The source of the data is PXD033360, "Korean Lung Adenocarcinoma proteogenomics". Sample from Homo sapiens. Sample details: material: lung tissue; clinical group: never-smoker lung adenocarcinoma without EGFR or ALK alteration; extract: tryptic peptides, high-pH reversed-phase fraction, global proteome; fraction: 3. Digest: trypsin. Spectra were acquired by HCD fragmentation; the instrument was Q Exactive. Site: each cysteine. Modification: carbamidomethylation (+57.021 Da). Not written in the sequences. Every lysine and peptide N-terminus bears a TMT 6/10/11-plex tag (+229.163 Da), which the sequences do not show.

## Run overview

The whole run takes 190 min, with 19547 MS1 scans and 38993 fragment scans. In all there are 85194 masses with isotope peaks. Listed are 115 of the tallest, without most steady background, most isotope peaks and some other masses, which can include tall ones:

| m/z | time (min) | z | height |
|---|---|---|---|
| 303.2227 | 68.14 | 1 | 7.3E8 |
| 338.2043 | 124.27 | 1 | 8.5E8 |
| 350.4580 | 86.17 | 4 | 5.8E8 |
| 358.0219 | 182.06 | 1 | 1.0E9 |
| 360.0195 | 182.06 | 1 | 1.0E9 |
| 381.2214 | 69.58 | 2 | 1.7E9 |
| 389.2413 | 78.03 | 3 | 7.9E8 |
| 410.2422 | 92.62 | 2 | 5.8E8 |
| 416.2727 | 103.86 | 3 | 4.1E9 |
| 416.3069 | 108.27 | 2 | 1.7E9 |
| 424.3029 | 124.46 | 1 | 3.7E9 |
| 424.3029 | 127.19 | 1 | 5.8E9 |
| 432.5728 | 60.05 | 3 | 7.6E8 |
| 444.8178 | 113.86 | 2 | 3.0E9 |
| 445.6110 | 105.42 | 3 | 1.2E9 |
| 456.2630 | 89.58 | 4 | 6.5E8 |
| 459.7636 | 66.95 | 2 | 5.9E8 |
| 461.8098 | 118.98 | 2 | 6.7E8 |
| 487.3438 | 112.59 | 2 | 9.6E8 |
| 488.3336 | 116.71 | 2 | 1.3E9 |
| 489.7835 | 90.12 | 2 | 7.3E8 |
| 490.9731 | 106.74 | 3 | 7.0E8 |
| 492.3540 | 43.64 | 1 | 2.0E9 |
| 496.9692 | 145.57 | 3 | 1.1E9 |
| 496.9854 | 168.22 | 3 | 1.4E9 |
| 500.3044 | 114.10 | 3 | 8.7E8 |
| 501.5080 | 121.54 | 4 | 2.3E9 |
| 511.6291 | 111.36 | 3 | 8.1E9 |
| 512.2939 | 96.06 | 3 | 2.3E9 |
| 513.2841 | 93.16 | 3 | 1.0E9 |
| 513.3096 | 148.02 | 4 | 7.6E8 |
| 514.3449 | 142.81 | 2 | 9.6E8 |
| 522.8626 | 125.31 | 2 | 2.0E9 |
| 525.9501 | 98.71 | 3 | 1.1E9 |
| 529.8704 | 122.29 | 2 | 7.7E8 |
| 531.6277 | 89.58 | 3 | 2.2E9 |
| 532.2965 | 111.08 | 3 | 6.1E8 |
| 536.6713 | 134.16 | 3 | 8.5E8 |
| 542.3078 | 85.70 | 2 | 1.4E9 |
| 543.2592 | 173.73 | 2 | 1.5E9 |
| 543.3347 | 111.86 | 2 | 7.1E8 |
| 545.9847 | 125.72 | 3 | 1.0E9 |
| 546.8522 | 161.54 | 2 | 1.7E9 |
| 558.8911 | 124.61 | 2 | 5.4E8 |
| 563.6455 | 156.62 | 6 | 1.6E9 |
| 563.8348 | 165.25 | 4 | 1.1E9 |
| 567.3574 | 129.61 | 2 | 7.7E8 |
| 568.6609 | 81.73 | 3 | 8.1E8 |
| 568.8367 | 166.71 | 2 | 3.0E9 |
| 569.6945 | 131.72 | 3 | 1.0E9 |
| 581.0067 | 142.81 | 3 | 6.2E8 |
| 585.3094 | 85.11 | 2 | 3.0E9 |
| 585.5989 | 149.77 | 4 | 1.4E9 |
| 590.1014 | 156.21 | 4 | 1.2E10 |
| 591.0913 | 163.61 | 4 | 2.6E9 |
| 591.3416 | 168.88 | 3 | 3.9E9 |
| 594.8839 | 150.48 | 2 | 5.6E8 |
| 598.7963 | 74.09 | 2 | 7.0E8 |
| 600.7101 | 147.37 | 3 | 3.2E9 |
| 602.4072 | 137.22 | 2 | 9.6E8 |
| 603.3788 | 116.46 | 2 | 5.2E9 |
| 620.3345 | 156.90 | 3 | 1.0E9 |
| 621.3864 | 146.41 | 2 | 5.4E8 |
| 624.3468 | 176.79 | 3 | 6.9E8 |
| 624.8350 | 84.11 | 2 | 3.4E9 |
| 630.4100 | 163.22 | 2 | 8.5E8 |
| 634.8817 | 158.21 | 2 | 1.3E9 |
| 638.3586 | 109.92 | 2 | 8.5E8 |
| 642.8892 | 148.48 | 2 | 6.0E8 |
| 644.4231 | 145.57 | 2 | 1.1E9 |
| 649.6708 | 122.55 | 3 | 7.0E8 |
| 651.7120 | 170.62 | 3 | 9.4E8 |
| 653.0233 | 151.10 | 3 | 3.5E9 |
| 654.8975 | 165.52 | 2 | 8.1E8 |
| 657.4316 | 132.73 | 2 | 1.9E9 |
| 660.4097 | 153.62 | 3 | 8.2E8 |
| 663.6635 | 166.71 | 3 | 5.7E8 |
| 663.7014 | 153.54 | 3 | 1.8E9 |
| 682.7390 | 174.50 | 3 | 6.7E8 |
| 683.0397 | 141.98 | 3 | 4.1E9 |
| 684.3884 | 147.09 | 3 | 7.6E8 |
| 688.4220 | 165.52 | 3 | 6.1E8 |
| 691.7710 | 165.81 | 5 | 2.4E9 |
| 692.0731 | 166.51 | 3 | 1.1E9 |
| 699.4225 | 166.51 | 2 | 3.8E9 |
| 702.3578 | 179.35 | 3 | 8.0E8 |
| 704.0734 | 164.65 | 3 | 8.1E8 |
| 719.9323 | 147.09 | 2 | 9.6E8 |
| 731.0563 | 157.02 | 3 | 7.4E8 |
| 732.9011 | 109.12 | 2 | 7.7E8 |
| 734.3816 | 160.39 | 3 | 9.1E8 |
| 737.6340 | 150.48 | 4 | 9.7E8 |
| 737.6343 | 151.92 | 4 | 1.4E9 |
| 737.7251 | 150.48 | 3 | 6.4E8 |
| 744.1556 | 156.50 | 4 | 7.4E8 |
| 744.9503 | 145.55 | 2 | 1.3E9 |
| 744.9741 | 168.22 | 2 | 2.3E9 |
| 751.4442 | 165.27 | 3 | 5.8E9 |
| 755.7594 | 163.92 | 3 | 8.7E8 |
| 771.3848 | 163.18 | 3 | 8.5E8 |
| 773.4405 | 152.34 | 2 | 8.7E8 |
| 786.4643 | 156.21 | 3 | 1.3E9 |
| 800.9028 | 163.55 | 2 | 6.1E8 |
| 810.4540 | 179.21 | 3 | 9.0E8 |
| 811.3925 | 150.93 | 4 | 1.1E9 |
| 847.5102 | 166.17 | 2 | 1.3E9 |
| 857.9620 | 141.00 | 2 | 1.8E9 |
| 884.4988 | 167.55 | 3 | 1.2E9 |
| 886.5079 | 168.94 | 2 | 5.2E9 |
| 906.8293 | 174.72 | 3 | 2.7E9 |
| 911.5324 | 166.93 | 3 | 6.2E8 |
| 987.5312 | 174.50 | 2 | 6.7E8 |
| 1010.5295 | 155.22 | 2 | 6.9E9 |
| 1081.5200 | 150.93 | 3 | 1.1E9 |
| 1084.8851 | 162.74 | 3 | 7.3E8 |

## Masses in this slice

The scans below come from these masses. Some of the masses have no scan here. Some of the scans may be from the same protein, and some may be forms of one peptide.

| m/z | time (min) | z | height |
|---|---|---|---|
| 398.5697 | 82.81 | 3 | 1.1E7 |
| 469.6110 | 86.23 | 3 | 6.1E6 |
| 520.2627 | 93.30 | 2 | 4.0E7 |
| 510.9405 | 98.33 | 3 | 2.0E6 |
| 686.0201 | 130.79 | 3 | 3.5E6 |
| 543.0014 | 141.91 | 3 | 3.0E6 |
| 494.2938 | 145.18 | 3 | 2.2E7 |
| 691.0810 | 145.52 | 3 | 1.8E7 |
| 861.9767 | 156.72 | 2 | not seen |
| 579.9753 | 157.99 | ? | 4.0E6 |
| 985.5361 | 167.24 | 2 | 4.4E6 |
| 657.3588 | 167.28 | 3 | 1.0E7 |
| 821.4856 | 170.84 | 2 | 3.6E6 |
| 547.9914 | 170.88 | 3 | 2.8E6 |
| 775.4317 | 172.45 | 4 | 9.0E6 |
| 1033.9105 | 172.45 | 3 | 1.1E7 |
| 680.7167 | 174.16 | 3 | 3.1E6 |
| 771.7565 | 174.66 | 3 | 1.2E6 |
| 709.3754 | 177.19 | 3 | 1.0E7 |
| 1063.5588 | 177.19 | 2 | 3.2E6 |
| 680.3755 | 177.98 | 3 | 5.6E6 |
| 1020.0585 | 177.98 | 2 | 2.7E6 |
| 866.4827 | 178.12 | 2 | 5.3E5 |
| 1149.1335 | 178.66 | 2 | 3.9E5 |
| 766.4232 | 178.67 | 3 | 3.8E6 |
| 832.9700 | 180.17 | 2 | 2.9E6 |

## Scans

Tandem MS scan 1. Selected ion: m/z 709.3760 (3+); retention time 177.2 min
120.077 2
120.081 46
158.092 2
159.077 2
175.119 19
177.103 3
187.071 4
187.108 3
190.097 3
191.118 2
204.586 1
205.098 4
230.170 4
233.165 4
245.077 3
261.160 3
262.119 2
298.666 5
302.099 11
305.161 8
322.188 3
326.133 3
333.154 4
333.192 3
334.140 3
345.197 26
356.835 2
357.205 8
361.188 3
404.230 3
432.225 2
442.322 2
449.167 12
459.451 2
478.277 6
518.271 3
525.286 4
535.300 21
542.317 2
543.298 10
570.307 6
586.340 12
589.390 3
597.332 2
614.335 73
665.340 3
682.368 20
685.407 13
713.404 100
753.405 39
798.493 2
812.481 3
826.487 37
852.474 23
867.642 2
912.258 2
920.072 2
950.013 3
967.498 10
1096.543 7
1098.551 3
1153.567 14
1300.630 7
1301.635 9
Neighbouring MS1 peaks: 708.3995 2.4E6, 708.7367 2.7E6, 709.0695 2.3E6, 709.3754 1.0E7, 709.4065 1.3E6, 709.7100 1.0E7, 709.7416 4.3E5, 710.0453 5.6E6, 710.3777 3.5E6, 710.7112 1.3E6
Match: DPTAVIFGEDVAFGGVFR [99%]
From: 2-oxoisovalerate dehydrogenase subunit beta, mitochondrial (BCKDHB, P21953)
Interpreted peaks: 120.081 -> immonium F, 158.092 -> y1-17, 159.077 -> internal GE-28, 175.119 -> y1, 177.103 -> internal FG-28, 187.071 -> internal GE, 205.098 -> internal FG, 230.170 -> tag ion, 233.165 -> internal IF-28, 245.077 -> internal ED, 261.160 -> internal IF, 262.119 -> internal FGG, 302.099 -> internal GED, 305.161 -> y2-17, 322.188 -> y2, 333.154 -> internal AFGG, 334.140 -> internal FGE, 345.197 -> b1, 361.188 -> internal FGGV, 404.230 -> y3-17, 449.167 -> internal FGED, 478.277 -> y4, 518.271 -> y5-17, 525.286 -> b3-18, 535.300 -> y5, 543.298 -> b3, 586.340 -> a4, 614.335 -> b4, 665.340 -> y6-17, 682.368 -> y6, 685.407 -> a5, 713.404 -> b5, 753.405 -> y7, 798.493 -> a6, 826.487 -> b6, 852.474 -> y8, 967.498 -> y9, 1096.543 -> y10, 1153.567 -> y11, 1300.630 -> y12, 1301.635 -> y12 isotope

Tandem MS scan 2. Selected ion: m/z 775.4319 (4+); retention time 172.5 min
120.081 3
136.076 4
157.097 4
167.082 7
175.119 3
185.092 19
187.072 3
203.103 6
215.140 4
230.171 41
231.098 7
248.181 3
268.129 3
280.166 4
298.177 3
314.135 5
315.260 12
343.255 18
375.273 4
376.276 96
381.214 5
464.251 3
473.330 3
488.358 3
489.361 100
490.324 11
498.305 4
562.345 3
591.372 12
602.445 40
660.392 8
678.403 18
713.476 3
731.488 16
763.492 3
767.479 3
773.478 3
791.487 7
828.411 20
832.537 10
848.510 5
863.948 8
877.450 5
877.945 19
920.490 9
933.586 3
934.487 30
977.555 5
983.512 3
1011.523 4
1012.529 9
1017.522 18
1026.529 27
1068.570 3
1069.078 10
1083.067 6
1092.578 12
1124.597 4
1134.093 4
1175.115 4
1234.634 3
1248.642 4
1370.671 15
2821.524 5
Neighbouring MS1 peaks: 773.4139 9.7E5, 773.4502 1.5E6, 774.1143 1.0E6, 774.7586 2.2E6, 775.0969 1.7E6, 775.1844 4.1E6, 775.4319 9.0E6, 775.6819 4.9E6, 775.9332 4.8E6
Match: IFTSIGEDYDERVLPSITTEILK picked at isotope +1 [99%]
From: Prohibitin 1 (PHB1, P35232)
Interpreted peaks: 120.081 -> immonium F, 136.076 -> immonium Y, 157.097 -> internal PS-28, 167.082 -> internal PS-18, 185.092 -> internal PS, 187.072 -> internal GE, 203.103 -> internal TT, 215.140 -> internal IT, 230.171 -> tag ion, 231.098 -> internal TE, 280.166 -> internal LPS-18, 298.177 -> internal LPS, 315.260 -> a1, 343.255 -> b1, 376.276 -> y1, 489.361 -> y2, 490.324 -> b2, 498.305 -> internal ERVL, 591.372 -> b3, 602.445 -> y3, 660.392 -> b4-18, 678.403 -> b4, 713.476 -> y4-18, 731.488 -> y4, 763.492 -> a5, 773.478 -> b5-18, 791.487 -> b5, 828.411 -> b12^2+, 832.537 -> y5, 848.510 -> b6, 877.945 -> b13^2+, 933.586 -> y6, 934.487 -> b14^2+, 977.555 -> b7, 1017.522 -> b16-18^2+, 1026.529 -> b16^2+, 1083.067 -> b17^2+, 1092.578 -> b8, 1124.597 -> b18-18^2+, 1175.115 -> b19-18^2+, 1248.642 -> b20^2+, 1370.671 -> b10

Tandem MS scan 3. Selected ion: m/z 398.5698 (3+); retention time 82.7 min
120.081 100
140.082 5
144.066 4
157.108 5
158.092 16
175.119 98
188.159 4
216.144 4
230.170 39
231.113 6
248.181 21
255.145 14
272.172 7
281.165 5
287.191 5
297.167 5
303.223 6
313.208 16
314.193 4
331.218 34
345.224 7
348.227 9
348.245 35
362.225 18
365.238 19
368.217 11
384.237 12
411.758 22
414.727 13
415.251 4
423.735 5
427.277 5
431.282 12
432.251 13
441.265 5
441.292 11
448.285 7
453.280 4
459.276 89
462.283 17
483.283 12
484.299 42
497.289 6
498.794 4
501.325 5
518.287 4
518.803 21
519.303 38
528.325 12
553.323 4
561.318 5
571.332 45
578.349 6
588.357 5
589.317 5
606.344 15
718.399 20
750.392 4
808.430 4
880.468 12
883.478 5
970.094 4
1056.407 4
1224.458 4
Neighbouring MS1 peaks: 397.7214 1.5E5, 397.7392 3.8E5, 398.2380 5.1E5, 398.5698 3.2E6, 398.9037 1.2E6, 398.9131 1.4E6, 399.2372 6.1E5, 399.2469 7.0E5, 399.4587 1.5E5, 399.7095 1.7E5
Match: TQFSGLRR [99%]
From: Lysosomal alpha-mannosidase (MAN2B1, O00754)
Interpreted peaks: 120.081 -> immonium F, 157.108 -> y1-18, 158.092 -> y1-17, 175.119 -> y1, 230.170 -> tag ion, 303.223 -> a1, 313.208 -> y2-18, 314.193 -> y2-17, 331.218 -> b1, 368.217 -> y6^2+, 423.735 -> y7-17^2+, 427.277 -> y3-17, 431.282 -> a2, 441.265 -> b2-18, 459.276 -> b2, 484.299 -> y4-17, 501.325 -> y4, 571.332 -> y5-17, 578.349 -> a3, 588.357 -> y5, 589.317 -> b3-17, 606.344 -> b3, 718.399 -> y6-17, 750.392 -> b5

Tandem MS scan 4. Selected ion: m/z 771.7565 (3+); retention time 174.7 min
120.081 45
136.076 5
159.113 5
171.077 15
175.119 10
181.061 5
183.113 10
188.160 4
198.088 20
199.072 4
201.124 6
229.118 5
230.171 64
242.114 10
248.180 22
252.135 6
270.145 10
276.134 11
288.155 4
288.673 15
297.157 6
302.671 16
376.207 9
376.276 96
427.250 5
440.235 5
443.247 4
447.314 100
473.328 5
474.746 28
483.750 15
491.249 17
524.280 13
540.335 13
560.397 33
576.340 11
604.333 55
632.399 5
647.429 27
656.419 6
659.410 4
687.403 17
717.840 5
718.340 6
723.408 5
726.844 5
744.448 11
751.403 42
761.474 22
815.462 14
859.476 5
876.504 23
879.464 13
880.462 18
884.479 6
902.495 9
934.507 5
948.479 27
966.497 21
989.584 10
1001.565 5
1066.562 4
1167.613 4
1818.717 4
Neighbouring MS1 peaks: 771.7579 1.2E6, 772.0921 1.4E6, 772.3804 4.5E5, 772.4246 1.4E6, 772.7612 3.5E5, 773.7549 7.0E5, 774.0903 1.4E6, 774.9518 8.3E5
Match: M(+15.99)NLFQSVTSALDNSLAK [99%]
From: 2-oxoisovalerate dehydrogenase subunit beta, mitochondrial (BCKDHB, P21953)
Interpreted peaks: 120.081 -> immonium F, 183.113 -> internal VT-18, 201.124 -> internal VT, 229.118 -> internal LD, 230.171 -> tag ion, 270.145 -> internal SVT-18, 276.134 -> internal FQ, 288.155 -> internal SVT, 376.276 -> y1, 427.250 -> b2-64, 447.314 -> y2, 491.249 -> b2, 540.335 -> b3-64, 560.397 -> y3, 576.340 -> a3, 604.333 -> b3, 647.429 -> y4, 687.403 -> b4-64, 723.408 -> a4, 744.448 -> y5-17, 751.403 -> b4, 761.474 -> y5, 815.462 -> b5-64, 859.476 -> y6-17, 876.504 -> y6, 879.464 -> b5, 902.495 -> b6-64, 948.479 -> b6-18, 966.497 -> b6, 989.584 -> y7, 1001.565 -> b7-64

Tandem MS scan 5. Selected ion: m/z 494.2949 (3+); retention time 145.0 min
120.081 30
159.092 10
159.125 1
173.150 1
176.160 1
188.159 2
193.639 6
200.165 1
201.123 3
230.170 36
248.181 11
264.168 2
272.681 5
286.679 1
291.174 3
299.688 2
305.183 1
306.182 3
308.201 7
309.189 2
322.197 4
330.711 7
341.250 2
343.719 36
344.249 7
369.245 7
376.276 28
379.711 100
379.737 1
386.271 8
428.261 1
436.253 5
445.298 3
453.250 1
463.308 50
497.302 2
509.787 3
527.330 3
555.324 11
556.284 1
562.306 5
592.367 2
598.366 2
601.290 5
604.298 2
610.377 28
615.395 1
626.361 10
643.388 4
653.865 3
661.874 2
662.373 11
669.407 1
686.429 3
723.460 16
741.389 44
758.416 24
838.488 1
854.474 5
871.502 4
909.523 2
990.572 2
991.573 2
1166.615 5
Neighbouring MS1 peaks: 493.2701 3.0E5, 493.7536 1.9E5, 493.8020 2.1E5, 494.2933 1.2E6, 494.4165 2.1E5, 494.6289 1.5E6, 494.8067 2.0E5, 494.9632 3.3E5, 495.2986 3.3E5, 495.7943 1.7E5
Match: RWADIFSK [99%]
From: Phospholipase B-like 1 (PLBD1, Q6P4A8)
Interpreted peaks: 120.081 -> immonium F, 159.092 -> immonium W, 193.639 -> b1^2+, 230.170 -> tag ion, 286.679 -> b2^2+, 322.197 -> b3^2+, 376.276 -> y1, 379.711 -> b4^2+, 386.271 -> b1, 436.253 -> b5^2+, 445.298 -> y2-18, 463.308 -> y2, 509.787 -> b6^2+, 555.324 -> b2-17, 592.367 -> y3-18, 610.377 -> y3, 615.395 -> a3, 626.361 -> b3-17, 643.388 -> b3, 723.460 -> y4, 741.389 -> b4-17, 758.416 -> b4, 838.488 -> y5, 854.474 -> b5-17, 871.502 -> b5, 909.523 -> y6

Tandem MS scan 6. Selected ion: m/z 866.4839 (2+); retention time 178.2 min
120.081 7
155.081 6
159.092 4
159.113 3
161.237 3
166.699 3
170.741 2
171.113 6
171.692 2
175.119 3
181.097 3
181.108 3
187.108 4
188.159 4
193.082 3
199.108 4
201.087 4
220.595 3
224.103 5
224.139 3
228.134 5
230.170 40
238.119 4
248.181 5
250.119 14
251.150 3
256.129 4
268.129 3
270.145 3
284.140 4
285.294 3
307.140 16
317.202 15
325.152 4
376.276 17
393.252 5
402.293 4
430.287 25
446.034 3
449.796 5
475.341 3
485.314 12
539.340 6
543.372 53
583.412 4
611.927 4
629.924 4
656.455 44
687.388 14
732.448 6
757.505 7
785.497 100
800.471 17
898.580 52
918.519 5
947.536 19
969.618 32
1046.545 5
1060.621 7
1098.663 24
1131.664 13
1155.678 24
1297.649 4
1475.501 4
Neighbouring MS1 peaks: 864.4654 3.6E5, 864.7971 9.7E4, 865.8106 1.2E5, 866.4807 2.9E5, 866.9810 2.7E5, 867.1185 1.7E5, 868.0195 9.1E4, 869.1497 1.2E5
Match: SILLELAEGPTSVSS [99%]
From: Gasdermin-B (GSDMB, Q8TAX9)
Interpreted peaks: 155.081 -> internal GP, 159.113 -> internal SV-28, 171.113 -> internal PT-28, 181.097 -> internal PT-18, 187.108 -> internal SV, 193.082 -> y2, 199.108 -> internal PT, 201.087 -> internal AE, 230.170 -> tag ion, 238.119 -> internal GPT-18, 256.129 -> internal GPT, 317.202 -> b1, 402.293 -> a2, 430.287 -> b2, 543.372 -> b3, 656.455 -> b4, 757.505 -> a5, 785.497 -> b5, 898.580 -> b6, 969.618 -> b7, 1098.663 -> b8, 1155.678 -> b9

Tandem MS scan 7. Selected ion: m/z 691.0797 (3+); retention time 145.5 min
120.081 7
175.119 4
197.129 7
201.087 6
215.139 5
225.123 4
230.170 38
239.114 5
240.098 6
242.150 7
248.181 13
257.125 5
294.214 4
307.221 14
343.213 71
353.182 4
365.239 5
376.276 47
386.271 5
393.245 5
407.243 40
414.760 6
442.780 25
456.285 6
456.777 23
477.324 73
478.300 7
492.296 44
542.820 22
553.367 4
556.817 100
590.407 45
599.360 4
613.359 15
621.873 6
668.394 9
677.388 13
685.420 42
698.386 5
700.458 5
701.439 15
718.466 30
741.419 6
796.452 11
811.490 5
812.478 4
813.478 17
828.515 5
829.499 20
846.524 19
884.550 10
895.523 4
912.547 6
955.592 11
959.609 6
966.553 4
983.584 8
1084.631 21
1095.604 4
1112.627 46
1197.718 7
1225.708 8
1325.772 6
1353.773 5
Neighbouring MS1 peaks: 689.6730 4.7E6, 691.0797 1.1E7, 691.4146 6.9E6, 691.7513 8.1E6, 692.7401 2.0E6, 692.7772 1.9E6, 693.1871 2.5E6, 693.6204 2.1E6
Match: RLADQVAEIQQLTK [99%]
From: Rho guanine nucleotide exchange factor 10-like protein (ARHGEF10L, Q9HCE6)
Interpreted peaks: 197.129 -> internal LT-18, 201.087 -> internal AE, 215.139 -> internal LT, 230.170 -> tag ion, 242.150 -> internal IQ, 257.125 -> internal QQ, 343.213 -> b4^2+, 376.276 -> y1, 386.271 -> b1, 407.243 -> b5^2+, 414.760 -> y5-18^2+, 456.777 -> b6^2+, 477.324 -> y2, 492.296 -> b7^2+, 553.367 -> b3-17, 556.817 -> b8^2+, 590.407 -> y3, 613.359 -> b9^2+, 668.394 -> b4-17, 677.388 -> b10^2+, 685.420 -> b4, 700.458 -> y4-18, 701.439 -> y4-17, 718.466 -> y4, 741.419 -> b11^2+, 796.452 -> b5-17, 813.478 -> b5, 828.515 -> y5-18, 829.499 -> y5-17, 846.524 -> y5, 884.550 -> a6, 895.523 -> b6-17, 912.547 -> b6, 955.592 -> a7, 959.609 -> y6, 966.553 -> b7-17, 983.584 -> b7, 1084.631 -> a8, 1095.604 -> b8-17, 1112.627 -> b8, 1197.718 -> a9, 1225.708 -> b9, 1325.772 -> a10, 1353.773 -> b10

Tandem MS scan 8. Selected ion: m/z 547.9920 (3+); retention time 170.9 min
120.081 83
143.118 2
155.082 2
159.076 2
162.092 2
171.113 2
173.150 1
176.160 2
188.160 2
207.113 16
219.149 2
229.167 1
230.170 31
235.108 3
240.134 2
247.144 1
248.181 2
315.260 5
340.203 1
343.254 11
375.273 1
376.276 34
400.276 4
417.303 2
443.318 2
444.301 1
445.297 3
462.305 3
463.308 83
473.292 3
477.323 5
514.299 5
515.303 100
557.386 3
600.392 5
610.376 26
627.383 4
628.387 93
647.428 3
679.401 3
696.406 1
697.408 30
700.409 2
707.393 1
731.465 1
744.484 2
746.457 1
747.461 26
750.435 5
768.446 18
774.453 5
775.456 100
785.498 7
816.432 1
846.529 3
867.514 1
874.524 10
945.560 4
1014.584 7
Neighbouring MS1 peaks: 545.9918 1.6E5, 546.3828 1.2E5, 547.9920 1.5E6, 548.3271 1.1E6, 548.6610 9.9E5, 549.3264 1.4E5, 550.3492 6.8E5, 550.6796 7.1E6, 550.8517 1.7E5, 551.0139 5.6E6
Match: IGDLFVASFSK [99%]
From: Rho guanine nucleotide exchange factor 10-like protein (ARHGEF10L, Q9HCE6)
Interpreted peaks: 120.081 -> immonium F, 143.118 -> internal VA-28, 159.076 -> internal AS, 171.113 -> internal VA, 207.113 -> internal SF-28, 219.149 -> internal FV-28, 230.170 -> tag ion, 235.108 -> internal SF, 247.144 -> internal FV, 315.260 -> a1, 340.203 -> y4-18^2+, 343.254 -> b1, 376.276 -> y1, 400.276 -> b2, 445.297 -> y2-18, 463.308 -> y2, 515.303 -> b3, 600.392 -> a4, 610.376 -> y3, 628.387 -> b4, 679.401 -> y4-18, 697.408 -> y4, 747.461 -> a5, 750.435 -> y5-18, 768.446 -> y5, 775.456 -> b5, 846.529 -> a6, 867.514 -> y6, 874.524 -> b6, 945.560 -> b7, 1014.584 -> y7

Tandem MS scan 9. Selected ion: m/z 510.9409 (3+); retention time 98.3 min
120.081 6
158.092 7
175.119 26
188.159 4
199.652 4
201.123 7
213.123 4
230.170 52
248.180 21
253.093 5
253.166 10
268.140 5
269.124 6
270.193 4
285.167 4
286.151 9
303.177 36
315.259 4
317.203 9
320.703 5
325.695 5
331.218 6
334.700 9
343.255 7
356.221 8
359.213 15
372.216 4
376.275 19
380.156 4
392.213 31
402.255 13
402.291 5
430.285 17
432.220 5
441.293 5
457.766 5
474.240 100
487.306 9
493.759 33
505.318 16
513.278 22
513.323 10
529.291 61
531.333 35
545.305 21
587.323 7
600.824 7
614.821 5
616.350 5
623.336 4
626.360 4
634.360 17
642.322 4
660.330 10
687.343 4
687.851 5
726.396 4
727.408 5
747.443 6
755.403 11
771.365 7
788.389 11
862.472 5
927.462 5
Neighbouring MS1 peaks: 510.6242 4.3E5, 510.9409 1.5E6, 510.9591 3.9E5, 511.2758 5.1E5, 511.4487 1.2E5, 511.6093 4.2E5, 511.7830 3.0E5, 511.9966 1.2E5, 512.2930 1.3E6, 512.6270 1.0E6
Match: EDIRQDLEQR [99%]
From: Gasdermin-B (GSDMB, Q8TAX9)
Interpreted peaks: 158.092 -> y1-17, 175.119 -> y1, 230.170 -> tag ion, 270.193 -> internal IR, 285.167 -> y2-18, 286.151 -> y2-17, 303.177 -> y2, 331.218 -> a1, 359.213 -> b1, 372.216 -> b4^2+, 432.220 -> y3, 474.240 -> b2, 493.759 -> b6^2+, 513.278 -> internal DIRQ, 529.291 -> y8^2+, 545.305 -> y4, 587.323 -> b3, 614.821 -> b8^2+, 642.322 -> y5-18, 660.330 -> y5, 726.396 -> b4-17, 771.365 -> y6-17, 788.389 -> y6, 927.462 -> y7-17

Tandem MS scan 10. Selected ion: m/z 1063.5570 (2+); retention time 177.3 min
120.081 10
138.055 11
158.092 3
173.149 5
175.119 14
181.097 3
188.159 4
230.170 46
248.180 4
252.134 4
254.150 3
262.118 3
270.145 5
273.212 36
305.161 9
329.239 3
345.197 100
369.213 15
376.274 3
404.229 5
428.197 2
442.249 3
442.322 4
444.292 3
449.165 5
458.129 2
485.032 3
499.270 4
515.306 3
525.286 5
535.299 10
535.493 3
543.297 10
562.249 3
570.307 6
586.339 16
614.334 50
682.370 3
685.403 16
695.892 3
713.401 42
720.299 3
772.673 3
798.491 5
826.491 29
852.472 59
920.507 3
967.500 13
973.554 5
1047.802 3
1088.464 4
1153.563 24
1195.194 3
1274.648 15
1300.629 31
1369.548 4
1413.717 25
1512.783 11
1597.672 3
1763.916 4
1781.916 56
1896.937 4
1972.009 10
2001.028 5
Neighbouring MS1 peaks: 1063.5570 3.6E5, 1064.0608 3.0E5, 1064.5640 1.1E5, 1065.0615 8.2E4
Same neutral mass as scan 1, at another charge and at about the same time. Shared peaks include scan 1's b6, y1, y5, y6, y8, y9, y11 and y12.
Match: DPTAVIFGEDVAFGGVFR [99%]
From: 2-oxoisovalerate dehydrogenase subunit beta, mitochondrial (BCKDHB, P21953)
Interpreted peaks: 120.081 -> immonium F, 158.092 -> y1-17, 175.119 -> y1, 230.170 -> tag ion, 252.134 -> internal PTA-18, 262.118 -> internal FGG, 270.145 -> internal PTA, 305.161 -> y2-17, 345.197 -> b1, 369.213 -> internal PTAV, 404.229 -> y3-17, 442.249 -> b2, 449.165 -> internal FGED, 515.306 -> a3, 525.286 -> b3-18, 535.299 -> y5, 543.297 -> b3, 586.339 -> a4, 614.334 -> b4, 682.370 -> y6, 713.401 -> b5, 798.491 -> a6, 826.491 -> b6, 852.472 -> y8, 967.500 -> y9, 973.554 -> b7, 1153.563 -> y11, 1274.648 -> b10, 1300.629 -> y12, 1413.717 -> y13, 1512.783 -> y14, 1763.916 -> y17-18, 1781.916 -> y17

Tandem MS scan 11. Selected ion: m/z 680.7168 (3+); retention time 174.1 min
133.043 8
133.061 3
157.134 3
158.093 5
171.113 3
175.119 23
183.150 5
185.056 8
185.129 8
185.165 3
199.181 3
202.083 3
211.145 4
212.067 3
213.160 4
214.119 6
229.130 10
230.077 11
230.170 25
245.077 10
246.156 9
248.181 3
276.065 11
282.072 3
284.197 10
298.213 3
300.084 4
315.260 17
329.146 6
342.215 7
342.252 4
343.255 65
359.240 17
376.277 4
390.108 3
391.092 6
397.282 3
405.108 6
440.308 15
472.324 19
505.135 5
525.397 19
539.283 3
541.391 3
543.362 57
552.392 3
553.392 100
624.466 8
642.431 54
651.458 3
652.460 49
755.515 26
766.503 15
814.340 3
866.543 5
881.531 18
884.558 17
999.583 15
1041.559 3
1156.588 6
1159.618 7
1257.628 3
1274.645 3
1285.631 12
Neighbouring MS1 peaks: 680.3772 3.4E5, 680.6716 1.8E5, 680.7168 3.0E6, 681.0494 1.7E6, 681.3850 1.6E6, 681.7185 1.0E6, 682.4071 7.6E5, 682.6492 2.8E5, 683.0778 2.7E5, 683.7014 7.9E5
Match: LPIVNDCDELVAIIAR [99%]
From: Inosine-5'-monophosphate dehydrogenase 1 (IMPDH1, P20839)
Interpreted peaks: 133.043 -> immonium C(cam), 157.134 -> internal AI-28, 158.093 -> y1-17, 171.113 -> internal VA, 175.119 -> y1, 183.150 -> internal PI-28, 185.129 -> internal AI, 185.165 -> internal IV-28, 202.083 -> internal ND-28, 211.145 -> internal PI, 213.160 -> internal IV, 214.119 -> internal VN, 229.130 -> y2-17, 230.077 -> internal ND, 230.170 -> tag ion, 245.077 -> internal DE, 246.156 -> y2, 276.065 -> internal DC, 284.197 -> internal LVA, 298.213 -> internal AII, 315.260 -> a1, 329.146 -> internal VND, 342.215 -> y3-17, 343.255 -> b1, 359.240 -> y3, 390.108 -> internal NDC, 391.092 -> internal DCD, 397.282 -> internal LVAI, 405.108 -> internal CDE, 440.308 -> b2, 472.324 -> y4, 505.135 -> internal NDCD, 525.397 -> a3, 539.283 -> internal PIVND, 543.362 -> y5, 553.392 -> b3, 624.466 -> a4, 642.431 -> y6, 652.460 -> b4, 755.515 -> y7, 766.503 -> b5, 866.543 -> y8-18, 881.531 -> b6, 884.558 -> y8, 999.583 -> y9, 1041.559 -> b7, 1156.588 -> b8, 1159.618 -> y10, 1257.628 -> a9, 1274.645 -> y11, 1285.631 -> b9

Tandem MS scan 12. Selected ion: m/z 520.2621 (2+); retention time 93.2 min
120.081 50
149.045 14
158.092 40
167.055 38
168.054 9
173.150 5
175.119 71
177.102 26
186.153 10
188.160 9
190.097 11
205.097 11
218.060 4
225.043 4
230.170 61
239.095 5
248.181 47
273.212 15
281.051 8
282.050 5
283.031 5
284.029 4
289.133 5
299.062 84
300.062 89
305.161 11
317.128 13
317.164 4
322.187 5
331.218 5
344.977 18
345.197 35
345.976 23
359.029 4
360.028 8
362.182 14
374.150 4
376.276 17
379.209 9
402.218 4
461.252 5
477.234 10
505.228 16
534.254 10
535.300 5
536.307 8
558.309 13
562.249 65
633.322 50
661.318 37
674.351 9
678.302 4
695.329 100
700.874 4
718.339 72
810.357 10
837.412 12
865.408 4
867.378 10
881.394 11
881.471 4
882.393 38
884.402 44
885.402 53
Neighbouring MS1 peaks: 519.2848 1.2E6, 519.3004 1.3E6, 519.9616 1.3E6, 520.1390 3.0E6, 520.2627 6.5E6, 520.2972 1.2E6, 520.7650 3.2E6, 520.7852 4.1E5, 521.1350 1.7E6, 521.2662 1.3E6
Match: DCGVGFR [99%]
From: Midkine (MDK, P21741)
Interpreted peaks: 120.081 -> immonium F, 158.092 -> y1-17, 175.119 -> y1, 177.102 -> internal GF-28, 205.097 -> internal GF, 218.060 -> internal CG, 230.170 -> tag ion, 305.161 -> y2-17, 317.128 -> internal CGV, 322.187 -> y2, 345.197 -> b1, 362.182 -> y3-17, 374.150 -> internal CGVG, 379.209 -> y3, 461.252 -> y4-17, 477.234 -> a2, 505.228 -> b2, 534.254 -> a3, 535.300 -> y5, 562.249 -> b3, 633.322 -> a4, 661.318 -> b4, 678.302 -> y6-17, 695.329 -> y6, 718.339 -> b5, 837.412 -> a6, 865.408 -> b6

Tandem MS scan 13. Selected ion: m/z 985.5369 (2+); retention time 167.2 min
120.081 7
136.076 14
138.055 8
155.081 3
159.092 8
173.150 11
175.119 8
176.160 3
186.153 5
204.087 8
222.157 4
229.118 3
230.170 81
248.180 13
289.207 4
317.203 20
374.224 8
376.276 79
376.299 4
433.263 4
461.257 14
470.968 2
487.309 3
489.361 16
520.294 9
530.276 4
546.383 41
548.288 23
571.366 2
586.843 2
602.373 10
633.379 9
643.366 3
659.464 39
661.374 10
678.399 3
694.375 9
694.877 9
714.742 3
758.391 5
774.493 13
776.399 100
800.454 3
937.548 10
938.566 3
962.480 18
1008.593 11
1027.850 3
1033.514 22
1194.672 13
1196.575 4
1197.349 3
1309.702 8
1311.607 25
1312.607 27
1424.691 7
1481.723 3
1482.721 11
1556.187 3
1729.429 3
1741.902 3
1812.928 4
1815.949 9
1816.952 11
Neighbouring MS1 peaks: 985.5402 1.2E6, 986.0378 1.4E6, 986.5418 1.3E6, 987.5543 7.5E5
Match: SGSSLDWAYDLGIK [99%]
From: Mast cell carboxypeptidase A (CPA3, P15088)
Interpreted peaks: 136.076 -> immonium Y, 159.092 -> immonium W, 229.118 -> internal LD, 230.170 -> tag ion, 289.207 -> a1, 317.203 -> b1, 374.224 -> b2, 376.276 -> y1, 433.263 -> a3, 461.257 -> b3, 489.361 -> y2, 520.294 -> a4, 530.276 -> b4-18, 546.383 -> y3, 548.288 -> b4, 633.379 -> a5, 643.366 -> b5-18, 659.464 -> y4, 661.374 -> b5, 758.391 -> b6-18, 774.493 -> y5, 776.399 -> b6, 937.548 -> y6, 962.480 -> b7, 1008.593 -> y7, 1033.514 -> b8, 1194.672 -> y8, 1196.575 -> b9, 1309.702 -> y9, 1311.607 -> b10, 1312.607 -> b10 isotope, 1424.691 -> b11, 1481.723 -> b12

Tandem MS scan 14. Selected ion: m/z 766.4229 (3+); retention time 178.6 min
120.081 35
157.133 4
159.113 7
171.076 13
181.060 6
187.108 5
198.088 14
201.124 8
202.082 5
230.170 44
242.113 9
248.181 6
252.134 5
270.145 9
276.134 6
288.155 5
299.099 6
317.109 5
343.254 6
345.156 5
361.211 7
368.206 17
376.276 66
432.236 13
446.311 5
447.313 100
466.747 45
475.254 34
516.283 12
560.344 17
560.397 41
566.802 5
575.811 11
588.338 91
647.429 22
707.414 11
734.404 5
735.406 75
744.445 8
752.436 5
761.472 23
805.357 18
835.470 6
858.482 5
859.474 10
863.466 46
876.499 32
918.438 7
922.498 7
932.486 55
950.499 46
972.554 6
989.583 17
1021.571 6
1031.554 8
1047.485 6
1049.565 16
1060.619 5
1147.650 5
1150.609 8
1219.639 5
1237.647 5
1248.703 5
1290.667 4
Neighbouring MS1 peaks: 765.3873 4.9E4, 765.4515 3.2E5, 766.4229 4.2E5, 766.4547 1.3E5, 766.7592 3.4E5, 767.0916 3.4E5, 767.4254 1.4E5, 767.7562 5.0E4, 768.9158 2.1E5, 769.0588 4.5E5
Relative to scan 4, the neutral mass is about 16.00 Da lighter. Recurring here: scan 4's y1, y2, y3, y4, y5, y6 and y7. Shifted by that mass: scan 4's b2 to 475.254, b3 to 588.338, b4 to 735.406, b5 to 863.466, b6 to 950.499.
Match: MNLFQSVTSALDNSLAK [99%]
From: 2-oxoisovalerate dehydrogenase subunit beta, mitochondrial (BCKDHB, P21953)
Interpreted peaks: 120.081 -> immonium F, 159.113 -> internal SV-28, 187.108 -> internal SV, 201.124 -> internal VT, 202.082 -> internal NS, 230.170 -> tag ion, 270.145 -> internal SVT-18, 276.134 -> internal FQ, 288.155 -> internal SVT, 299.099 -> internal DNS-18, 317.109 -> internal DNS, 361.211 -> b1, 376.276 -> y1, 447.313 -> y2, 475.254 -> b2, 560.344 -> a3, 560.397 -> y3, 588.338 -> b3, 647.429 -> y4, 707.414 -> a4, 735.406 -> b4, 744.445 -> y5-17, 761.472 -> y5, 835.470 -> a5, 858.482 -> y6-18, 859.474 -> y6-17, 863.466 -> b5, 876.499 -> y6, 922.498 -> a6, 932.486 -> b6-18, 950.499 -> b6, 972.554 -> y7-17, 989.583 -> y7, 1021.571 -> a7, 1031.554 -> b7-18, 1049.565 -> b7, 1060.619 -> y8, 1147.650 -> y9, 1150.609 -> b8, 1219.639 -> b9-18, 1237.647 -> b9, 1248.703 -> y10, 1290.667 -> b10-18

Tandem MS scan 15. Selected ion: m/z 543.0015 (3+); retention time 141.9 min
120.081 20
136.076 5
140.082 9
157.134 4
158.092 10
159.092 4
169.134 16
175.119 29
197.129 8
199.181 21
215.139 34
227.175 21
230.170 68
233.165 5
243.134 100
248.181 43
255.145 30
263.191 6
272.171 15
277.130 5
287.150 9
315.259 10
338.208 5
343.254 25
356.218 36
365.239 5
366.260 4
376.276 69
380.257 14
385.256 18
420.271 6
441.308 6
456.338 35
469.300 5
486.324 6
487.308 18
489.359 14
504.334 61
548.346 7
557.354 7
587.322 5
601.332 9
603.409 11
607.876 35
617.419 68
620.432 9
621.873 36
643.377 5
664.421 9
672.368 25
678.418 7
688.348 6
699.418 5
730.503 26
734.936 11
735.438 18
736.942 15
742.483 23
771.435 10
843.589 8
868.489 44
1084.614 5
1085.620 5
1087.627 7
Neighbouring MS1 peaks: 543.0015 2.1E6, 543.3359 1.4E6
Match: ILFRPVASQ(+0.98)LPR [99%]
From: Prohibitin 1 (PHB1, P35232)
Interpreted peaks: 120.081 -> immonium F, 158.092 -> y1-17, 175.119 -> y1, 230.170 -> tag ion, 255.145 -> y2-17, 272.171 -> y2, 315.259 -> a1, 343.254 -> b1, 380.257 -> b4^2+, 385.256 -> y3, 420.271 -> b5-17^2+, 456.338 -> b2, 548.346 -> b8-18^2+, 557.354 -> b8^2+, 601.332 -> y5, 603.409 -> b3, 621.873 -> b9^2+, 672.368 -> y6, 678.418 -> b10^2+, 742.483 -> b4-17, 771.435 -> y7, 868.489 -> y8

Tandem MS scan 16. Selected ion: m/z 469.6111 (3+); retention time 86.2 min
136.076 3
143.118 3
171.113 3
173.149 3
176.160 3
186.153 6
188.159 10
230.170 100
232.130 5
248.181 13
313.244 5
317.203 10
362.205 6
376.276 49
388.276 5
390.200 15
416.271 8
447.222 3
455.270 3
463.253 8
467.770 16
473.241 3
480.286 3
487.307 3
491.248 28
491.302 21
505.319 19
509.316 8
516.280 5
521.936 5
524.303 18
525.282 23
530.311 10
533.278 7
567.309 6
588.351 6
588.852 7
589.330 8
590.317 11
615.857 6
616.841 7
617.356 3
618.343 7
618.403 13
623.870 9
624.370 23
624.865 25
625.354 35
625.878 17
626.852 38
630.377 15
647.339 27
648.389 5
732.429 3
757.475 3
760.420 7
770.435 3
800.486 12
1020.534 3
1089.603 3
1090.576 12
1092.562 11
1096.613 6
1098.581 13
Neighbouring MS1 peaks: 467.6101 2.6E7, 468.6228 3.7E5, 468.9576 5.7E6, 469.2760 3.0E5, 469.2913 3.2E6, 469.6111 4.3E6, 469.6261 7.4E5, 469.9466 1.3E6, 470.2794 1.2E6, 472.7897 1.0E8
Match: CTVGLRDK [98%]
From: 2-oxoisovalerate dehydrogenase subunit beta, mitochondrial (BCKDHB, P21953)
Interpreted peaks: 230.170 -> tag ion, 362.205 -> a1, 376.276 -> y1, 390.200 -> b1, 463.253 -> a2, 473.241 -> b2-18, 491.248 -> b2, 491.302 -> y2, 509.316 -> y7^2+, 516.280 -> b7^2+, 590.317 -> b3, 630.377 -> y3-17, 647.339 -> b4, 732.429 -> a5, 760.420 -> b5, 800.486 -> y5-17

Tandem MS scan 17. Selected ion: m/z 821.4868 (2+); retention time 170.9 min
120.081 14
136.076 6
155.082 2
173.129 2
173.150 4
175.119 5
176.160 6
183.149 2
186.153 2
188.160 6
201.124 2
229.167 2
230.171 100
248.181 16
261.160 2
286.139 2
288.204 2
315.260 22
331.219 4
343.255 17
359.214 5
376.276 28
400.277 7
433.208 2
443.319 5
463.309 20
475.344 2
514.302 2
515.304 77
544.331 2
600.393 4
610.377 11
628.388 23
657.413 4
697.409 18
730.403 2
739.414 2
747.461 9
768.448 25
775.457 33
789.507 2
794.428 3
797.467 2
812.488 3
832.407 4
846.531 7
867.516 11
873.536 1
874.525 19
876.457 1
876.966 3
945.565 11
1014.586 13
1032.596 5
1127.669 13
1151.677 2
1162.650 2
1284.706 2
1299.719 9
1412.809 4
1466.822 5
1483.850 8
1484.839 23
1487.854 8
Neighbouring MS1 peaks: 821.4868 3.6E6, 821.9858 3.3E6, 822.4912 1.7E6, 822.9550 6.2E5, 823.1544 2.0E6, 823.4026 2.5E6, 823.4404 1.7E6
Same neutral mass as scan 8, at another charge and at about the same time. Recurring here: that scan's b7, y1, y2, y3, y4, y5, y6 and y7.
Match: IGDLFVASFSK [99%]
From: Rho guanine nucleotide exchange factor 10-like protein (ARHGEF10L, Q9HCE6)
Interpreted peaks: 120.081 -> immonium F, 230.171 -> tag ion, 261.160 -> internal LF, 286.139 -> internal GDL, 315.260 -> a1, 343.255 -> b1, 376.276 -> y1, 400.277 -> b2, 433.208 -> internal GDLF, 463.309 -> y2, 515.304 -> b3, 600.393 -> a4, 610.377 -> y3, 628.388 -> b4, 697.409 -> y4, 747.461 -> a5, 768.448 -> y5, 775.457 -> b5, 812.488 -> prec-18^2+, 846.531 -> a6, 867.516 -> y6, 874.525 -> b6, 945.565 -> b7, 1014.586 -> y7, 1032.596 -> b8, 1127.669 -> y8, 1299.719 -> y10

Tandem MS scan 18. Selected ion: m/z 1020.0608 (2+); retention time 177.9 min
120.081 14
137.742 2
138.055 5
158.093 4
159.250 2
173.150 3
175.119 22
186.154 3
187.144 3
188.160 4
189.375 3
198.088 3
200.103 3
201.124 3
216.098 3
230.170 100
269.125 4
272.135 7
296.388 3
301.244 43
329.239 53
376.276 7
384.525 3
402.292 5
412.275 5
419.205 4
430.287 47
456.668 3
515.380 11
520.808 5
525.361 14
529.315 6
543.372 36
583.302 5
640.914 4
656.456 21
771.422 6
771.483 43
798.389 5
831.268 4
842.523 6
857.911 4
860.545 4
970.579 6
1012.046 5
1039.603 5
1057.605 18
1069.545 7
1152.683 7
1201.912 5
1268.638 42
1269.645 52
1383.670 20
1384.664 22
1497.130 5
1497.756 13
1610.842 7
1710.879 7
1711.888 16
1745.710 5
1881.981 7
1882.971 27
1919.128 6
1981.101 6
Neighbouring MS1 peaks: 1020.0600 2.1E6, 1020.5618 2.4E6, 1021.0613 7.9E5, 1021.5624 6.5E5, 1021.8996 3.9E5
Match: VTLLDAQSLAQSFFNR [99%]
From: Protein phosphatase 1F (PPM1F, P49593)
Interpreted peaks: 120.081 -> immonium F, 158.093 -> y1-17, 175.119 -> y1, 198.088 -> internal QS-18, 200.103 -> internal AQ, 201.124 -> internal SL, 216.098 -> internal QS, 230.170 -> tag ion, 272.135 -> y2-17, 301.244 -> a1, 329.239 -> b1, 402.292 -> a2, 412.275 -> b2-18, 419.205 -> y3-17, 430.287 -> b2, 515.380 -> a3, 525.361 -> b3-18, 543.372 -> b3, 583.302 -> y4, 656.456 -> b4, 771.483 -> b5, 798.389 -> y6, 842.523 -> b6, 970.579 -> b7, 1039.603 -> b8-18, 1057.605 -> b8, 1069.545 -> y9, 1152.683 -> b9-18, 1268.638 -> y11, 1269.645 -> y11 isotope, 1383.670 -> y12, 1384.664 -> y12 isotope, 1710.879 -> y15

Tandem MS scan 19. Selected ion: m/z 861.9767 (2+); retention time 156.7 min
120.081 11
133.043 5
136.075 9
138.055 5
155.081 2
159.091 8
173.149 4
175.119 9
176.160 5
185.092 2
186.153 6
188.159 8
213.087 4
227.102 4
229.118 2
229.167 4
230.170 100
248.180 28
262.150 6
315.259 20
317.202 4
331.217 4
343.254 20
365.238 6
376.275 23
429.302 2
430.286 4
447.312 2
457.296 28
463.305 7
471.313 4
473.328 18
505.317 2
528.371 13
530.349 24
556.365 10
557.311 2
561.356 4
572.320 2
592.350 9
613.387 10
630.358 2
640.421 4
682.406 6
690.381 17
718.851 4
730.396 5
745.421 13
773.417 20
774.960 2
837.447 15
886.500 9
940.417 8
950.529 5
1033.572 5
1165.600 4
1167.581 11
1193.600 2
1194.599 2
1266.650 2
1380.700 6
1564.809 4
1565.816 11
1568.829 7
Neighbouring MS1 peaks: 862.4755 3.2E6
Match: INVGCIFCGPK [99%]
From: HBS1-like protein (HBS1L, Q9Y450)
Interpreted peaks: 120.081 -> immonium F, 133.043 -> immonium C(cam), 155.081 -> internal GP, 230.170 -> tag ion, 315.259 -> a1, 343.254 -> b1, 376.275 -> y1, 429.302 -> a2, 457.296 -> b2, 473.328 -> y2, 528.371 -> a3, 530.349 -> y3, 556.365 -> b3, 613.387 -> b4, 690.381 -> y4, 745.421 -> a5, 773.417 -> b5, 837.447 -> y5, 886.500 -> b6, 950.529 -> y6, 1033.572 -> b7, 1165.600 -> a8, 1167.581 -> y8, 1193.600 -> b8, 1194.599 -> b8 isotope, 1266.650 -> y9, 1380.700 -> y10

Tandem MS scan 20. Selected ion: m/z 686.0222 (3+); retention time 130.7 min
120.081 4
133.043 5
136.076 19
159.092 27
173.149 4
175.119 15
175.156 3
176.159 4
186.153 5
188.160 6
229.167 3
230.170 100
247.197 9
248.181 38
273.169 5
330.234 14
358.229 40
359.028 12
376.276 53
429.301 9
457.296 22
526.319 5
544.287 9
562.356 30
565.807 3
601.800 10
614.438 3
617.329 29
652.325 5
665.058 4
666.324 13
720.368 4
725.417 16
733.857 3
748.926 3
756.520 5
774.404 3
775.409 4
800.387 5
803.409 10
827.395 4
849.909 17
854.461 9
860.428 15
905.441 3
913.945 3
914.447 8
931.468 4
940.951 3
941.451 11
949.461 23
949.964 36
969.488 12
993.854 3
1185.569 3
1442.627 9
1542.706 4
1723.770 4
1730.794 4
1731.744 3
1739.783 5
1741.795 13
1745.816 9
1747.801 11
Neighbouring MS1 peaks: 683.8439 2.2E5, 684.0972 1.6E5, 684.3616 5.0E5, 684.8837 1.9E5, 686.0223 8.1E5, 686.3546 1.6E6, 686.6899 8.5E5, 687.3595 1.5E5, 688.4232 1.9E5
Match: QVCWGARDEYWK [99%]
From: Cytochrome c oxidase assembly factor 6 homolog (COA6, Q5JTJ3)
Interpreted peaks: 133.043 -> immonium C(cam), 136.076 -> immonium Y, 159.092 -> immonium W, 230.170 -> tag ion, 273.169 -> y2-17^2+, 330.234 -> a1, 358.229 -> b1, 376.276 -> y1, 429.301 -> a2, 457.296 -> b2, 544.287 -> b7^2+, 562.356 -> y2, 601.800 -> b8^2+, 617.329 -> b3, 666.324 -> b9^2+, 720.368 -> y9^2+, 725.417 -> y3, 775.409 -> a4, 800.387 -> y10^2+, 803.409 -> b4, 849.909 -> y11^2+, 854.461 -> y4, 860.428 -> b5, 914.447 -> b6-17, 931.468 -> b6, 969.488 -> y5, 1185.569 -> b8-17

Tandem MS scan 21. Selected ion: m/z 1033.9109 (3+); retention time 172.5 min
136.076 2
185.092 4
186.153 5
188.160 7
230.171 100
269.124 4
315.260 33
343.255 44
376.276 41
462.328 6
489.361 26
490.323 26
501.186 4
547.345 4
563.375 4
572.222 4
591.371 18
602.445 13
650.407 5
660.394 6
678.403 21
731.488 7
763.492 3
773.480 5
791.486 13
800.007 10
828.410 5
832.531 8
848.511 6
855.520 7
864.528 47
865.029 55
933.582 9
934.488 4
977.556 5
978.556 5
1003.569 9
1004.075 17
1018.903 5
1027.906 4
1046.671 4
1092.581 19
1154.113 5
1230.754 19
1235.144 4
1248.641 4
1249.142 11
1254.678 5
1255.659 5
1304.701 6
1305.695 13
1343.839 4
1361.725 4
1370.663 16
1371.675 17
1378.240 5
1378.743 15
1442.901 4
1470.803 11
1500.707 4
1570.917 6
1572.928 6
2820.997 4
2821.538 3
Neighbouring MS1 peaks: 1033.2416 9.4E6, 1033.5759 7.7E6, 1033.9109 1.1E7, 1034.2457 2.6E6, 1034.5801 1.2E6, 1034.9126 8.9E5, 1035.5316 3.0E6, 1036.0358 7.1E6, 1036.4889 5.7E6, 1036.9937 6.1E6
Match: IFTSIGEDYDERVLPSITTEILK picked at isotope +2 [99%]
From: Prohibitin 1 (PHB1, P35232)
Interpreted peaks: 136.076 -> immonium Y, 185.092 -> internal PS, 230.171 -> tag ion, 315.260 -> a1, 343.255 -> b1, 376.276 -> y1, 462.328 -> a2, 489.361 -> y2, 490.323 -> b2, 563.375 -> a3, 591.371 -> b3, 602.445 -> y3, 650.407 -> a4, 660.394 -> b4-18, 678.403 -> b4, 731.488 -> y4, 763.492 -> a5, 773.480 -> b5-18, 791.486 -> b5, 800.007 -> y12^2+, 828.410 -> b12^2+, 832.531 -> y5, 848.511 -> b6, 855.520 -> y13-18^2+, 864.528 -> y13^2+, 865.029 -> y13^2+ isotope, 933.582 -> y6, 934.488 -> b14^2+, 977.556 -> b7, 978.556 -> b7 isotope, 1003.569 -> y15^2+, 1004.075 -> y15^2+ isotope, 1046.671 -> y7, 1092.581 -> b8, 1154.113 -> y18^2+, 1230.754 -> y9, 1248.641 -> b20^2+, 1249.142 -> b20^2+ isotope, 1304.701 -> y21^2+, 1343.839 -> y10, 1361.725 -> b22^2+, 1370.663 -> b10, 1371.675 -> b10 isotope, 1378.240 -> y22^2+, 1378.743 -> y22^2+ isotope, 1442.901 -> y11

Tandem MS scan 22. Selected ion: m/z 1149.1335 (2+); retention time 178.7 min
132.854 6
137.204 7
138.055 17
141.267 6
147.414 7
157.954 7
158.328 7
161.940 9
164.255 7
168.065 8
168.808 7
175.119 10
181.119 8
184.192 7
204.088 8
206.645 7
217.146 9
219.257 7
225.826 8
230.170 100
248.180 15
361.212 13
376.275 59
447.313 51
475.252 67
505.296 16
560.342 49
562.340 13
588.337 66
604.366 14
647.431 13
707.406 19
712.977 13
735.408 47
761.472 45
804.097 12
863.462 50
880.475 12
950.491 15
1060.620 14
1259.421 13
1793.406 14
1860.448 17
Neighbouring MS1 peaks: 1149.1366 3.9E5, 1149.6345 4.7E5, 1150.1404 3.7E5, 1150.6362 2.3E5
Same neutral mass as scan 14, in a different charge state and at about the same time. The peaks in common include that scan's b4, b5, b6, y1, y2, y4, y5 and y8.
Match: MNLFQSVTSALDNSLAK [99%]
From: 2-oxoisovalerate dehydrogenase subunit beta, mitochondrial (BCKDHB, P21953)
Interpreted peaks: 230.170 -> tag ion, 361.212 -> b1, 376.275 -> y1, 447.313 -> y2, 475.252 -> b2, 560.342 -> a3, 588.337 -> b3, 647.431 -> y4, 707.406 -> a4, 735.408 -> b4, 761.472 -> y5, 863.462 -> b5, 950.491 -> b6, 1060.620 -> y8

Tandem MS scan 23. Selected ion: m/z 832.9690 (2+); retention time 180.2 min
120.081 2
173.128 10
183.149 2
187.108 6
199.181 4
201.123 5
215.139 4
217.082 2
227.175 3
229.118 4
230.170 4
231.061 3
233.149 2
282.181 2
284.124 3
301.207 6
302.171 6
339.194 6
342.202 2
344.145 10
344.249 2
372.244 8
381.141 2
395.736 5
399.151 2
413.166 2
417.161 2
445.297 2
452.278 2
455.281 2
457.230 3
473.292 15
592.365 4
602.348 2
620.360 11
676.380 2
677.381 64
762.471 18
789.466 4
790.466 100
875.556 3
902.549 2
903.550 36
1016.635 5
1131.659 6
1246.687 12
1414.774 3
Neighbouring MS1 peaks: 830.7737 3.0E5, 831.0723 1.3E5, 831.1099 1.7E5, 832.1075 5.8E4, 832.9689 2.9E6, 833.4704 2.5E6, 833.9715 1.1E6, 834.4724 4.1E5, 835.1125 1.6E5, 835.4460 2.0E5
Match: AATFGLILDDVSLT [99%]
From: Prohibitin 1 (PHB1, P35232)
Interpreted peaks: 120.081 -> immonium F, 173.128 -> internal SL-28, 187.108 -> internal VS, 199.181 -> internal LI-28, 201.123 -> internal SL, 215.139 -> y2-18, 227.175 -> internal LI, 229.118 -> internal LD, 230.170 -> tag ion, 231.061 -> internal DD, 233.149 -> y2, 301.207 -> b1, 302.171 -> y3-18, 342.202 -> internal ILD, 344.145 -> internal LDD, 344.249 -> a2, 372.244 -> b2, 417.161 -> internal DDVS, 445.297 -> a3, 455.281 -> b3-18, 457.230 -> internal ILDD, 473.292 -> b3, 592.365 -> a4, 602.348 -> b4-18, 620.360 -> b4, 677.381 -> b5, 762.471 -> a6, 790.466 -> b6, 875.556 -> a7, 903.550 -> b7, 1016.635 -> b8, 1131.659 -> b9, 1246.687 -> b10, 1414.774 -> b12-18

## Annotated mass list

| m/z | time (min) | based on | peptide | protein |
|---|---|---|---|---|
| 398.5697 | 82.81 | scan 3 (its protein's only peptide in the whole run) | TQFSGLRR | MAN2B1 (rests on one peptide) |
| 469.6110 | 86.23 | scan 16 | CTVGLRDK | BCKDHB |
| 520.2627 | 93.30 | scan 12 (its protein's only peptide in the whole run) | DCGVGFR | MDK (rests on one peptide) |
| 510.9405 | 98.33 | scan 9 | EDIRQDLEQR | GSDMB |
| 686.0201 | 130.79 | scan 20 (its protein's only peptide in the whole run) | QVCWGARDEYWK | COA6 (rests on one peptide) |
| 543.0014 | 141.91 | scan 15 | ILFRPVASQ(+0.98)LPR | PHB1 |
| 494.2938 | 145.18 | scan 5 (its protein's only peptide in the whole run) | RWADIFSK | PLBD1 (rests on one peptide) |
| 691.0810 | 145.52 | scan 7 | RLADQVAEIQQLTK | ARHGEF10L |
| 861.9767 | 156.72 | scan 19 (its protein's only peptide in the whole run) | INVGCIFCGPK | HBS1L (rests on one peptide) |
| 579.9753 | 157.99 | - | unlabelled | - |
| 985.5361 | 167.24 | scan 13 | SGSSLDWAYDLGIK | CPA3 |
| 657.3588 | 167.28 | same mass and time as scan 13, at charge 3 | SGSSLDWAYDLGIK | CPA3 |
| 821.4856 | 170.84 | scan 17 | IGDLFVASFSK | ARHGEF10L |
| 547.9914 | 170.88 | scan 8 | IGDLFVASFSK | ARHGEF10L |
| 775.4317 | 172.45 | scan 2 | IFTSIGEDYDERVLPSITTEILK picked at isotope +1 | PHB1 |
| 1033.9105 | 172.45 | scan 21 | IFTSIGEDYDERVLPSITTEILK picked at isotope +2 | PHB1 |
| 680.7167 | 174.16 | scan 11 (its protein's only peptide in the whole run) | LPIVNDCDELVAIIAR | IMPDH1 (rests on one peptide) |
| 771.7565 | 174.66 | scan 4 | M(+15.99)NLFQSVTSALDNSLAK | BCKDHB |
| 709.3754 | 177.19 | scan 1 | DPTAVIFGEDVAFGGVFR | BCKDHB |
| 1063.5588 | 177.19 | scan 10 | DPTAVIFGEDVAFGGVFR | BCKDHB |
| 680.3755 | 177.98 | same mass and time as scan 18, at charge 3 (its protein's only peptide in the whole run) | VTLLDAQSLAQSFFNR | PPM1F (rests on one peptide) |
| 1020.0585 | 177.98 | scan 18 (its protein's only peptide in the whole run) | VTLLDAQSLAQSFFNR | PPM1F (rests on one peptide) |
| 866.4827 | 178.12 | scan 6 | SILLELAEGPTSVSS | GSDMB |
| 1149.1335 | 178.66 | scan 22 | MNLFQSVTSALDNSLAK | BCKDHB |
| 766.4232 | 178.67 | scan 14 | MNLFQSVTSALDNSLAK | BCKDHB |
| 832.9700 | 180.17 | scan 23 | AATFGLILDDVSLT | PHB1 |

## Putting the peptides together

- Scans 1, 4, 10, 14, 16 and 22: 3 peptides of 2-oxoisovalerate dehydrogenase subunit beta, mitochondrial (BCKDHB, P21953). These scans cover residues 71-113 of its 392 residues.
- Scans 2, 15, 21 and 23: 3 peptides of Prohibitin 1 (PHB1, P35232). These scans cover residues 94-128 and 158-171 of its 272 residues.
- Scans 6 and 9: 2 peptides of Gasdermin-B (GSDMB, Q8TAX9). These scans cover residues 287-296 and 402-416 of its 416 residues.
- Scans 7, 8 and 17: 2 peptides of Rho guanine nucleotide exchange factor 10-like protein (ARHGEF10L, Q9HCE6). These scans cover residues 393-403 and 505-518 of its 1279 residues.